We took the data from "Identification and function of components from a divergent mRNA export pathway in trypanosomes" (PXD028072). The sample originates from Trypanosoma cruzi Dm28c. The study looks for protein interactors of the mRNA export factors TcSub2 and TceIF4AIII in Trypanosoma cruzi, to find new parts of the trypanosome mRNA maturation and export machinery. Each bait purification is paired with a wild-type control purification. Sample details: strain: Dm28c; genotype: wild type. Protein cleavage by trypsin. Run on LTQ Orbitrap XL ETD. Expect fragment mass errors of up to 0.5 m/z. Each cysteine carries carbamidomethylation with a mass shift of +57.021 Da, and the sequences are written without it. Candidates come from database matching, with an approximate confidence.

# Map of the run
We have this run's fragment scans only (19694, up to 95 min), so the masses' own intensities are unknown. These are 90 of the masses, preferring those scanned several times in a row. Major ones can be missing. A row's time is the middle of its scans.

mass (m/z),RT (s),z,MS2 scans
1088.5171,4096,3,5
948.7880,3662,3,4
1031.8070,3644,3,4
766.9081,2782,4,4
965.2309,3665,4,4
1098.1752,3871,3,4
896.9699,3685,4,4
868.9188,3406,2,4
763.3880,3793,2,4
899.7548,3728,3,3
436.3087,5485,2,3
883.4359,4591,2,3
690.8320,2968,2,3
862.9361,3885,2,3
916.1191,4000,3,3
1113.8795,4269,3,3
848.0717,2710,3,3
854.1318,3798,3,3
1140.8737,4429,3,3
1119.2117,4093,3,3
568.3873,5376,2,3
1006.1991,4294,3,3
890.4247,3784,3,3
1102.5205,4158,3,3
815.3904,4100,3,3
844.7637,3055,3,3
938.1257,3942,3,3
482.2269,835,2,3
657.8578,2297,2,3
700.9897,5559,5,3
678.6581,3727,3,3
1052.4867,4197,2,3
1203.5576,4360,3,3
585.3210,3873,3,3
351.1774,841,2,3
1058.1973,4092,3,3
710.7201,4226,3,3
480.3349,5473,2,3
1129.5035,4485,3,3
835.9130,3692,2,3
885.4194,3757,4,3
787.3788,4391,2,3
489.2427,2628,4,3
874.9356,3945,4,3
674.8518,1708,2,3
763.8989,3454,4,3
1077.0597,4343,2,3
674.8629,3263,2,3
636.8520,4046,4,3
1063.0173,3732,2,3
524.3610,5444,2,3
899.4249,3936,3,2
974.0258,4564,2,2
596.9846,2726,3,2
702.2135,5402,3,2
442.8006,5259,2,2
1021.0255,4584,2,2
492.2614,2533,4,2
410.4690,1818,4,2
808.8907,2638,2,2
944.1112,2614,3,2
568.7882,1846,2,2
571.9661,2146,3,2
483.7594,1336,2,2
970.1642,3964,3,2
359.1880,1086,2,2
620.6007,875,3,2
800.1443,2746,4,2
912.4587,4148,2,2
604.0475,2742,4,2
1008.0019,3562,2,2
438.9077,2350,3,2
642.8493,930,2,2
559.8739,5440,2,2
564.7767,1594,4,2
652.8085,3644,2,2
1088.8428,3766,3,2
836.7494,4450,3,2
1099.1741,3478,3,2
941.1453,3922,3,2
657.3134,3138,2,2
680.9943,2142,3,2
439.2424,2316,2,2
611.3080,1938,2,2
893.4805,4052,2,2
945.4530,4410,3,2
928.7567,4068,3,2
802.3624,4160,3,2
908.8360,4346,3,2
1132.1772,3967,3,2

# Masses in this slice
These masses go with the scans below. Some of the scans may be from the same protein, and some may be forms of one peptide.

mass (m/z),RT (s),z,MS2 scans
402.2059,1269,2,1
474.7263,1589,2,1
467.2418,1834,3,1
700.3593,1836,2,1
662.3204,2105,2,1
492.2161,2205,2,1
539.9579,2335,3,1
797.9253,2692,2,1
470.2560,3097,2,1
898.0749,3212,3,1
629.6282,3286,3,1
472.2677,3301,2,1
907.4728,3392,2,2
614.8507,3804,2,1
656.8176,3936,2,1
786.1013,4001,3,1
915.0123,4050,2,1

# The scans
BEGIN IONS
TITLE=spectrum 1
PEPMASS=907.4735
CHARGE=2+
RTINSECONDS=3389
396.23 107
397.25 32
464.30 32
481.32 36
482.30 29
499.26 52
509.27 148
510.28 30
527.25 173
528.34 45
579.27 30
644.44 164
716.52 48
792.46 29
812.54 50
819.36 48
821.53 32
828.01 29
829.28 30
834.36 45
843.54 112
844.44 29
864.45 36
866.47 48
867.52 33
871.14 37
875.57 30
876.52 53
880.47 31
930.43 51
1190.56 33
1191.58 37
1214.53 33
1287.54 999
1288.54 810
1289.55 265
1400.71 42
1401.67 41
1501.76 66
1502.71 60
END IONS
Explained peaks:
m/z 829.28: y7
m/z 930.43: y8 +T
m/z 1190.56: y10 +PY
m/z 1287.54: y11 +P
m/z 644.44: y11(2+)
m/z 1400.71: y12 +L
m/z 1501.76: y13 +T
m/z 527.25: b6
m/z 396.23: b5-18
m/z 509.27: b6-18
m/z 866.47: b9-18
m/z 499.26: a6
m/z 397.25: b5-18 iso1
m/z 528.34: b6 iso1
m/z 867.52: b9-18 iso1
m/z 1288.54: y11 iso1
m/z 1401.67: y12 iso1
m/z 1502.71: y13 iso1
Best hit: AAGITLPPYTYYSPATK
Chance of being right: 0.90
Next best: none close

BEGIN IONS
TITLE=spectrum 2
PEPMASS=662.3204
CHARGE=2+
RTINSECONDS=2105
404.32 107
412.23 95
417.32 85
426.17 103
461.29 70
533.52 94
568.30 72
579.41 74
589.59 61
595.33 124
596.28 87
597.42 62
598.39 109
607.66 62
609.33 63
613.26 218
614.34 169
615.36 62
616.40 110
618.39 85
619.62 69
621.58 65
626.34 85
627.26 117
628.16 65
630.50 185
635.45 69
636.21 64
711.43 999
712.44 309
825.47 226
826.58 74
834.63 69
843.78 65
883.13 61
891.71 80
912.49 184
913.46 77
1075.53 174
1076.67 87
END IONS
Explained peaks:
m/z 404.32: y4
m/z 614.34: y6 +PI
m/z 711.43: y7 +P
m/z 825.47: y8 +N
m/z 912.49: y9 +S
m/z 1075.53: y10 +Y
m/z 412.23: b3 +TM[+15.9949]Y
m/z 613.26: b5 +SN
m/z 595.33: b5-18
m/z 615.36: y6 iso1
m/z 712.44: y7 iso1
m/z 826.58: y8 iso1
m/z 913.46: y9 iso1
m/z 1076.67: y10 iso1
Best hit: TM[+15.9949]YSNPPITGAR
Chance of being right: 0.99
Next best: none close

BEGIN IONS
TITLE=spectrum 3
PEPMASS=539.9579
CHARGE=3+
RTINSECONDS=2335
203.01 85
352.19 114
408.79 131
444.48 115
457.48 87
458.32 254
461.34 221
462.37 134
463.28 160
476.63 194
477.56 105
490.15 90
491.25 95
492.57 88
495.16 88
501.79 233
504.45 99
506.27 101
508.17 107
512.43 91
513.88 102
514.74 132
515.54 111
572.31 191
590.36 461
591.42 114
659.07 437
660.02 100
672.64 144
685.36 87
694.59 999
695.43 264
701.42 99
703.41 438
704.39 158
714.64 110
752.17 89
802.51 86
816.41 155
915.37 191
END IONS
Explained peaks:
m/z 461.34: y4
m/z 590.36: y5 +E
m/z 703.41: y6 +L
m/z 802.51: y7 +V
m/z 659.07: y11(2+)
m/z 694.59: y12(2+) +A
m/z 752.17: y13(2+) +D
m/z 816.41: b7
m/z 408.79: b7(2+)
m/z 915.37: b8 +V
m/z 458.32: b8(2+)
m/z 514.74: b9(2+) +L
m/z 672.64: b12(2+) +ESV
m/z 203.01: a2
m/z 572.31: b5 or y5-18
m/z 591.42: y5 iso1
m/z 704.39: y6 iso1
Best hit: DDANRPFVLESVKK
Chance of being right: 0.99
Next best: none close

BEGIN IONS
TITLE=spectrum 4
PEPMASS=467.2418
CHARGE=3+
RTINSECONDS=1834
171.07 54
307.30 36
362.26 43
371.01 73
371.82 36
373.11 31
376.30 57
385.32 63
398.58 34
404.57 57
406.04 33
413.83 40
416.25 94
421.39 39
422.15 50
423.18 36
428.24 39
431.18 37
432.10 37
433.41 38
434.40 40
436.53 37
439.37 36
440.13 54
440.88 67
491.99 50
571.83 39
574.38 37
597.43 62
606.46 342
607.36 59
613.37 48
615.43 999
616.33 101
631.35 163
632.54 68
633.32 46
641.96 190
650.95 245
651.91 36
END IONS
Explained peaks:
m/z 416.25: y4
m/z 574.38: y6 +GT
m/z 631.35: y7 +G
m/z 571.83: y11(2+)
m/z 615.43: y12(2+) +S
m/z 650.95: y13(2+) +A
m/z 171.07: b2 +VA
m/z 606.46: y12-18(2+)
m/z 641.96: y13-18(2+)
m/z 632.54: y7 iso1
Best hit: VASCHTLGGTGALR
Chance of being right: 0.99
Next best: none close

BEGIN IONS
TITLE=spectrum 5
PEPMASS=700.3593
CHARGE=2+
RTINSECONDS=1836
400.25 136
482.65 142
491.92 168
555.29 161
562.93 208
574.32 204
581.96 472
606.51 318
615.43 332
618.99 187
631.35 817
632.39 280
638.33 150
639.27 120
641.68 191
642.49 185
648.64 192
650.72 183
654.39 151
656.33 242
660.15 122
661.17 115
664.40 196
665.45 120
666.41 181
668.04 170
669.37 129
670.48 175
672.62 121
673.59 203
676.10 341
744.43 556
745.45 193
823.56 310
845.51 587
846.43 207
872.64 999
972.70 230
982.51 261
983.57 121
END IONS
The same neutral mass as scan 4, at another charge and at about the same time. Recurring here: that scan's y6, y7 and y12(2+).
Explained peaks:
m/z 574.32: y6
m/z 631.35: y7 +G
m/z 744.43: y8 +L
m/z 845.51: y9 +T
m/z 982.51: y10 +H
m/z 491.92: y10(2+)
m/z 615.43: y12(2+) +SC
m/z 555.29: b5
m/z 656.33: b6 +T
m/z 400.25: b4-18
m/z 638.33: b6-18
m/z 632.39: y7 iso1
m/z 745.45: y8 iso1
m/z 846.43: y9 iso1
m/z 983.57: y10 iso1
Best hit: VASCHTLGGTGALR
Chance of being right: 0.99
Next best: none close

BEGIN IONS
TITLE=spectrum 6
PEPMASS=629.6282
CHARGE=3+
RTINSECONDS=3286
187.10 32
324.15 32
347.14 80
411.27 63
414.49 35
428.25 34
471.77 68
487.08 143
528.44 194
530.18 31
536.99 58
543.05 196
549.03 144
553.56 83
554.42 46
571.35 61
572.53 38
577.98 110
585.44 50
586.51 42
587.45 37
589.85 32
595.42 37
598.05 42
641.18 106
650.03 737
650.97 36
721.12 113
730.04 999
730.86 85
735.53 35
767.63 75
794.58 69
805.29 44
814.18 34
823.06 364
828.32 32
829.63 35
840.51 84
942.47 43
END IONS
Explained peaks:
m/z 942.47: y7
m/z 471.77: y7(2+)
m/z 528.44: y8(2+) +L
m/z 577.98: y9(2+) +V
m/z 650.03: y11(2+) +GS
m/z 730.04: y12(2+) +C
m/z 487.08: y12(3+)
m/z 794.58: y13(2+) +E
m/z 823.06: y14(2+) +G
m/z 549.03: y14(3+)
m/z 721.12: y12-18(2+)
m/z 543.05: y14-18(3+)
m/z 411.27: b4-18
m/z 571.35: b5-18
m/z 641.18: y5 or y11-18(2+)
Best hit: ELGECGSVLDWSHIER
Chance of being right: 0.99
Next best: none close

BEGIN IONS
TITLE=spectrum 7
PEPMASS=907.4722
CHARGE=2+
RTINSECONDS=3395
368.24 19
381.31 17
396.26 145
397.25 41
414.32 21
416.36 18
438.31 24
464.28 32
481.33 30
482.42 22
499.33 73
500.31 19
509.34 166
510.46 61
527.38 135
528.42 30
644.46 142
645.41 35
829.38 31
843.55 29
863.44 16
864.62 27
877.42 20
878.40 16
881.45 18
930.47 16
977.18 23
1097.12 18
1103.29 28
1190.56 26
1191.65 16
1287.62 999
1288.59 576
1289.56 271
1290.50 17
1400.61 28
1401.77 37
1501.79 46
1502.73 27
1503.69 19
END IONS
Same precursor as scan 1 and at about the same time. Recurring here: that scan's b6, y7, y10, y11, y11(2+), y12 and y13.
Explained peaks:
m/z 829.38: y7
m/z 1190.56: y10 +PYT
m/z 1287.62: y11 +P
m/z 644.46: y11(2+)
m/z 1400.61: y12 +L
m/z 1501.79: y13 +T
m/z 414.32: b5
m/z 527.38: b6 +L
m/z 396.26: b5-18
m/z 509.34: b6-18
m/z 499.33: a6
m/z 510.46: b6-18 iso1
m/z 528.42: b6 iso1
m/z 1191.65: y10 iso1
m/z 1288.59: y11 iso1
m/z 1502.73: y13 iso1
Best hit: AAGITLPPYTYYSPATK
Chance of being right: 0.90
Next best: none close

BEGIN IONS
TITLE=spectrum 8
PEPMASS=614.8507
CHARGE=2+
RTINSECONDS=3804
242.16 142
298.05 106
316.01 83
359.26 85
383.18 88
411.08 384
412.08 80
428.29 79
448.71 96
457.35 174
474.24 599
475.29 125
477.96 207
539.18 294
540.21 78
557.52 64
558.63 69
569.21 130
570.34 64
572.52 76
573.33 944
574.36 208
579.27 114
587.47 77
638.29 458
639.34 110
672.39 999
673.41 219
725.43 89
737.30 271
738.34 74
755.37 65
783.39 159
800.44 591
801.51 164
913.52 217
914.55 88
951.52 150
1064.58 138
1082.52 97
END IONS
Explained peaks:
m/z 359.26: y3 +VIK
m/z 474.24: y4 +D
m/z 573.33: y5 +V
m/z 672.39: y6 +V
m/z 800.44: y7 +Q
m/z 913.52: y8 +L
m/z 457.35: y8(2+)
m/z 316.01: b2 +EW
m/z 755.37: b6
m/z 1082.52: b9 +DVI
m/z 242.16: y2-18
m/z 783.39: y7-17
m/z 298.05: b2-18
m/z 411.08: b3-18
m/z 539.18: b4-18
m/z 638.29: b5-18
m/z 737.30: b6-18
m/z 951.52: b8-18
m/z 1064.58: b9-18
m/z 412.08: b3-18 iso1
m/z 475.29: y4 iso1
m/z 574.36: y5 iso1
m/z 639.34: b5-18 iso1
m/z 673.41: y6 iso1
m/z 801.51: y7 iso1
m/z 914.55: y8 iso1
Best hit: EWLQVVDVIK
Chance of being right: 0.99
Next best: none close

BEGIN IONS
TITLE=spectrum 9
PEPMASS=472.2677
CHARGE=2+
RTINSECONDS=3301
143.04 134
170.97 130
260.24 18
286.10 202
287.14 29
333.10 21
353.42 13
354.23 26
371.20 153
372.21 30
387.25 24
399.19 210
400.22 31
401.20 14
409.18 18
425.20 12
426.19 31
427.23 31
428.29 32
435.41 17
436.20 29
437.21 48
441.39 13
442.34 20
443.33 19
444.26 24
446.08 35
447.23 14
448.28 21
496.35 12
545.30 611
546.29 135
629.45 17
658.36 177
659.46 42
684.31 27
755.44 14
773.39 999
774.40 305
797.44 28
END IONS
Explained peaks:
m/z 448.28: y4
m/z 545.30: y5 +P
m/z 658.36: y6 +L
m/z 773.39: y7 +D
m/z 387.25: y7(2+)
m/z 170.97: b2 +GI
m/z 286.10: b3 +D
m/z 399.19: b4 +L
m/z 684.31: b7 +PGM
m/z 797.44: b8 +L
m/z 143.04: a2
m/z 371.20: a4
m/z 400.22: b4 iso1
m/z 546.29: y5 iso1
m/z 659.46: y6 iso1
m/z 774.40: y7 iso1
Best hit: GIDLPGMLK
Chance of being right: 0.99
Next best: none close

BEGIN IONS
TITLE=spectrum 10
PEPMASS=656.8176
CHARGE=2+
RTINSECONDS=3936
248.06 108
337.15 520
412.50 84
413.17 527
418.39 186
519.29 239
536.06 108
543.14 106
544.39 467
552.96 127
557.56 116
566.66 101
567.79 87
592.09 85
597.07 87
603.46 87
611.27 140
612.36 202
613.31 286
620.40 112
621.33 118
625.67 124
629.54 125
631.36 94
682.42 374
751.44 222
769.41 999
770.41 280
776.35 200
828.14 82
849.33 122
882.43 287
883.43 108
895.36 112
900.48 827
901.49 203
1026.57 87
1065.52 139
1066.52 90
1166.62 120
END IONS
Explained peaks:
m/z 248.06: y2 +TK
m/z 418.39: y4 +GL
m/z 519.29: y5 +T
m/z 682.42: y6 +Y
m/z 769.41: y7 +S
m/z 900.48: y8 +M
m/z 413.17: b4
m/z 544.39: b5 +M
m/z 631.36: b6 +S
m/z 895.36: b8 +YT
m/z 1065.52: b10 +GL
m/z 1166.62: b11 +T
m/z 751.44: y7-18
m/z 882.43: y8-18
m/z 613.31: b6-18
m/z 776.35: b7-18
m/z 770.41: y7 iso1
m/z 901.49: y8 iso1
m/z 1066.52: b10 iso1
Best hit: [-17.0265]-QIGMMSYTGLTK
Chance of being right: 0.99
Next best: none close

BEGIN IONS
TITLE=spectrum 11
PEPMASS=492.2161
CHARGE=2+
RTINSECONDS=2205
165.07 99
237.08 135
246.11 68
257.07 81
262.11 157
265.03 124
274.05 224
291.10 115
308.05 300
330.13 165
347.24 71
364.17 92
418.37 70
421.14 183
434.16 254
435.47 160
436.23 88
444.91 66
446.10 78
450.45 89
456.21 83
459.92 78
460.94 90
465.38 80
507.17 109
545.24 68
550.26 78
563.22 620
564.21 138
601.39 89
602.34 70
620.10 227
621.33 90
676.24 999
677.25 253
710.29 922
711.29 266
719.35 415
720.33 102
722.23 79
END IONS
Explained peaks:
m/z 262.11: y2 +SR
m/z 563.22: y5 +GED
m/z 710.29: y6 +F
m/z 274.05: b2 +LC
m/z 421.14: b3 +F
m/z 722.23: b6 +GED
m/z 545.24: y5-18
m/z 246.11: a2
m/z 564.21: y5 iso1
m/z 711.29: y6 iso1
Best hit: LCFGEDSR
Chance of being right: 0.85
Next best: FCLESGDR (0.05)

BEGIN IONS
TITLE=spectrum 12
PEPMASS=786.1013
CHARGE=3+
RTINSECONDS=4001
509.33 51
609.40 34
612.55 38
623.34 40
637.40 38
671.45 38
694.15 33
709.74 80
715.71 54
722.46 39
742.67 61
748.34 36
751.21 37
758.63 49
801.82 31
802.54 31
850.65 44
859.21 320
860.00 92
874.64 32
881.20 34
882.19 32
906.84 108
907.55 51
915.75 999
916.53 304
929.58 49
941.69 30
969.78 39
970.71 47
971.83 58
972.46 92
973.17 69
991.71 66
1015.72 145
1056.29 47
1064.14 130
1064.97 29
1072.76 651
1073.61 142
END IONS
Explained peaks:
m/z 973.17: y7
m/z 694.15: y11(2+)
m/z 801.82: y13(2+) +SQ
m/z 859.21: y14(2+) +N
m/z 915.75: y15(2+) +L
m/z 972.46: y16(2+) +I
m/z 1015.72: y17(2+) +S
m/z 1072.76: y18(2+) +N
m/z 906.84: y15-17(2+) or y15-18(2+)
Best hit: IVNSILNSQELTALWKEELR
Chance of being right: 0.99
Next best: none close

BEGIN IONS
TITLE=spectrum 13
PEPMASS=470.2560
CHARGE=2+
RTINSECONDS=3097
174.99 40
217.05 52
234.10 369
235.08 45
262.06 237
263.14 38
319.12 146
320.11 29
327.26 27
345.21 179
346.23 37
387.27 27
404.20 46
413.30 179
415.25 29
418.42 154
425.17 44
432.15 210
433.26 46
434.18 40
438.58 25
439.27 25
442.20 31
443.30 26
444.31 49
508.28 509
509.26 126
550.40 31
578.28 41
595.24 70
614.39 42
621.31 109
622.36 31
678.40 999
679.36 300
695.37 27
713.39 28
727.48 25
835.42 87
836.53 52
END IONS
Explained peaks:
m/z 174.99: y1 +R
m/z 345.21: y3 +GL
m/z 508.28: y4 +Y
m/z 621.31: y5 +L
m/z 678.40: y6 +G
m/z 413.30: y7(2+) +F
m/z 262.06: b2 +NF
m/z 319.12: b3 +G
m/z 432.15: b4 +L
m/z 595.24: b5 +Y
m/z 327.26: y3-18
m/z 415.25: b4-17
m/z 578.28: b5-17
m/z 234.10: a2
m/z 404.20: a4
m/z 433.26: b4 iso1
m/z 509.26: y4 iso1
m/z 622.36: y5 iso1
m/z 679.36: y6 iso1
Best hit: NFGLYGLR
Chance of being right: 0.99
Next best: none close

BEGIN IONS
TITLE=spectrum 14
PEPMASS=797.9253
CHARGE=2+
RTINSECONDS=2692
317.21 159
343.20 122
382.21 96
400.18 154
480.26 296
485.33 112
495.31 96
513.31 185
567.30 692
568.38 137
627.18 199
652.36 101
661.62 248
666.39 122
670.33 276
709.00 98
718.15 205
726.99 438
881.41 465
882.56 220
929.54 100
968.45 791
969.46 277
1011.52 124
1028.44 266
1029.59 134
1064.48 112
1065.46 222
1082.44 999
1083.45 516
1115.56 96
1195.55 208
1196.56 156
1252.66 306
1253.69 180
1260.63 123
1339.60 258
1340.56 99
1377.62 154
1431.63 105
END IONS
Explained peaks:
m/z 317.21: y3 +VAK
m/z 480.26: y4 +Y
m/z 567.30: y5 +S
m/z 666.39: y6 +V
m/z 881.41: y8 +TN
m/z 968.45: y9 +S
m/z 1082.44: y10 +N
m/z 1195.55: y11 +L
m/z 1252.66: y12 +G
m/z 1339.60: y13 +S
m/z 670.33: y13(2+)
m/z 726.99: y14(2+) +I
m/z 343.20: b4
m/z 400.18: b5 +G
m/z 513.31: b6 +L
m/z 929.54: b10
m/z 1028.44: b11 +V
m/z 1115.56: b12 +S
m/z 1377.62: b14 +YV
m/z 1064.48: y10-18
m/z 1065.46: y10-17
m/z 382.21: b5-18
m/z 495.31: b6-18
m/z 1011.52: b11-17
m/z 1260.63: b13-18
m/z 1431.63: b15-17
m/z 627.18: b7 or y12(2+)
m/z 568.38: y5 iso1
m/z 882.56: y8 iso1
m/z 969.46: y9 iso1
m/z 1029.59: b11 iso1
m/z 1083.45: y10 iso1
m/z 1196.56: y11 iso1
m/z 1253.69: y12 iso1
m/z 1340.56: y13 iso1
Best hit: AAISGLNSTNVSYVAK
Chance of being right: 0.99
Next best: none close

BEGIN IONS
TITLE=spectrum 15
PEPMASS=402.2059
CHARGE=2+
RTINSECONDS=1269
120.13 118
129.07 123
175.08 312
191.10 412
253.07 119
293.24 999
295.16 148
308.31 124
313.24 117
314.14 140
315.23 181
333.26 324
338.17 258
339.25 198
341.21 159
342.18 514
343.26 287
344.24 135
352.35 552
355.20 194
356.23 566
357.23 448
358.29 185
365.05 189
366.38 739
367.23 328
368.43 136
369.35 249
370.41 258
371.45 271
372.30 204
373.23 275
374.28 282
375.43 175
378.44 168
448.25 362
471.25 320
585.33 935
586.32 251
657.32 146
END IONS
Explained peaks:
m/z 333.26: y3 +VSK
m/z 448.25: y4 +D
m/z 585.33: y5 +H
m/z 293.24: y5(2+)
m/z 356.23: b3 +AFH
m/z 471.25: b4 +D
m/z 657.32: b6 +VS
m/z 129.07: y1-18
m/z 315.23: y3-18
m/z 338.17: b3-18
m/z 191.10: a2
m/z 120.13: F immonium
m/z 586.32: y5 iso1
Best hit: AFHDVSK
Chance of being right: 0.99
Next best: none close

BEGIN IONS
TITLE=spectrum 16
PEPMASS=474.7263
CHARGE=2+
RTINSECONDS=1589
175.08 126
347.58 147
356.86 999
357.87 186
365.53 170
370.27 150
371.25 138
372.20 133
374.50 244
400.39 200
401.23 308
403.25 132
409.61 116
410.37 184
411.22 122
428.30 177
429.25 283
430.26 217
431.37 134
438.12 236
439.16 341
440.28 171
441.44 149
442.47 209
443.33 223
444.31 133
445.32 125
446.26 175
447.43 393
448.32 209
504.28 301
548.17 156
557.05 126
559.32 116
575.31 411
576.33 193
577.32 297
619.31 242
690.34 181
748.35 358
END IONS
Explained peaks:
m/z 175.08: y1 +R
m/z 619.31: y5
m/z 748.35: y6 +E
m/z 401.23: y3 or b4
m/z 548.17: y4 or b5
Best hit: SLEAM[+15.9949]PER
Chance of being right: 0.90
Next best: none close

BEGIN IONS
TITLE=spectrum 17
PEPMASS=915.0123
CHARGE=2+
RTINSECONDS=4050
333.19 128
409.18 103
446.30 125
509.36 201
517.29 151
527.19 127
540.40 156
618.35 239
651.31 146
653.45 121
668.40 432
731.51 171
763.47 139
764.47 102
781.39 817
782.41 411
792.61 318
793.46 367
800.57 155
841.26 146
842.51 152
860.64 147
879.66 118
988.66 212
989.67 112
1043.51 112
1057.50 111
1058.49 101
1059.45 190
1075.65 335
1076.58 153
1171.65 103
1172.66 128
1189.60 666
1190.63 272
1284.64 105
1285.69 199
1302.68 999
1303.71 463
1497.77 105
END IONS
Explained peaks:
m/z 333.19: y2 +WK
m/z 446.30: y3 +L
m/z 517.29: y4 +A
m/z 618.35: y5 +T
m/z 731.51: y6 +L
m/z 860.64: y7 +E
m/z 988.66: y8 +Q
m/z 1075.65: y9 +S
m/z 1189.60: y10 +N
m/z 1302.68: y11 +L
m/z 527.19: b5
m/z 841.26: b8 +LNS
m/z 842.51: y7-18
m/z 1057.50: y9-18
m/z 1171.65: y10-18
m/z 1172.66: y10-17
m/z 1285.69: y11-17
m/z 509.36: b5-18
m/z 1284.64: y11-18 or a12
m/z 989.67: y8 iso1
m/z 1076.58: y9 iso1
m/z 1190.63: y10 iso1
m/z 1303.71: y11 iso1
Best hit: IVNSILNSQELTALWK
Chance of being right: 0.99
Next best: none close

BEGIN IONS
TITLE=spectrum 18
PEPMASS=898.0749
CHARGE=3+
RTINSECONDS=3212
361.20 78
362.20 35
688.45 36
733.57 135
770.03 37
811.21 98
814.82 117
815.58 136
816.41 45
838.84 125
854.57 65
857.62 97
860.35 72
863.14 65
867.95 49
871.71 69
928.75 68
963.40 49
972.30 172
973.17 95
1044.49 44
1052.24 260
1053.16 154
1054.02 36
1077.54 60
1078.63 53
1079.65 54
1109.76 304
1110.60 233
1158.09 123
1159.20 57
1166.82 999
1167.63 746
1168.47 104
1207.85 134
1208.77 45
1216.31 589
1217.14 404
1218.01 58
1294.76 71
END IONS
Explained peaks:
m/z 857.62: y8
m/z 1077.54: y10 +GY
m/z 733.57: y14(2+)
m/z 814.82: y15(2+) +Y
m/z 871.71: y16(2+) +I
m/z 928.75: y17(2+) +N
m/z 972.30: y18(2+) +S
m/z 1052.24: y19(2+) +C
m/z 1109.76: y20(2+) +D
m/z 1166.82: y21(2+) +N
m/z 1216.31: y22(2+) +V
m/z 811.21: y22(3+)
m/z 860.35: y23(3+) +F
m/z 361.20: b3 +NFV
m/z 1079.65: b19(2+)
Best hit: NFVNDCSNIYSSDVGYANHAGIFK
Chance of being right: 0.99
Next best: none close

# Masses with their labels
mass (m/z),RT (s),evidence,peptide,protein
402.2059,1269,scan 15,AFHDVSK,aspartate transaminase (V5BVY2)
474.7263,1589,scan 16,SLEAM[+15.9949]PER,aspartate transaminase (V5BVY2)
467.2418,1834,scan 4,VASCHTLGGTGALR,aspartate transaminase (V5BVY2)
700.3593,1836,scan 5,VASCHTLGGTGALR,aspartate transaminase (V5BVY2)
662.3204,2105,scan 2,TM[+15.9949]YSNPPITGAR,aspartate transaminase (V5BVY2)
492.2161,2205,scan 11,LCFGEDSR,aspartate transaminase (V5BVY2)
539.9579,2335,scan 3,DDANRPFVLESVKK,aspartate transaminase (V5BVY2)
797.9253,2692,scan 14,AAISGLNSTNVSYVAK,aspartate transaminase (V5BVY2)
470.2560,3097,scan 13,NFGLYGLR,aspartate transaminase (V5BVY2)
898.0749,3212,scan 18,NFVNDCSNIYSSDVGYANHAGIFK,aspartate transaminase (V5BVY2)
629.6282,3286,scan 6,ELGECGSVLDWSHIER,aspartate transaminase (V5BVY2)
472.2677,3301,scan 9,GIDLPGMLK,aspartate transaminase (V5BVY2)
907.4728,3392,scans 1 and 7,AAGITLPPYTYYSPATK,aspartate transaminase (V5BVY2)
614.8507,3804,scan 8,EWLQVVDVIK,aspartate transaminase (V5BVY2)
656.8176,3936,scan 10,[-17.0265]-QIGMMSYTGLTK,aspartate transaminase (V5BVY2)
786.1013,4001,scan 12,IVNSILNSQELTALWKEELR,aspartate transaminase (V5BVY2)
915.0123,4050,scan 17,IVNSILNSQELTALWK,aspartate transaminase (V5BVY2)

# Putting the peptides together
- Scans 1, 2, 3, 4, 5, 6, 7, 8, 9, 10, 11, 12, 13, 14, 15, 16, 17 and 18: 16 peptides of aspartate transaminase (TCDM_00869, V5BVY2). These scans cover residues 62-75, 100-107, 114-127, 135-192, 213-222, 268-275, 302-333, 349-376 and 396-418 of its 418 residues.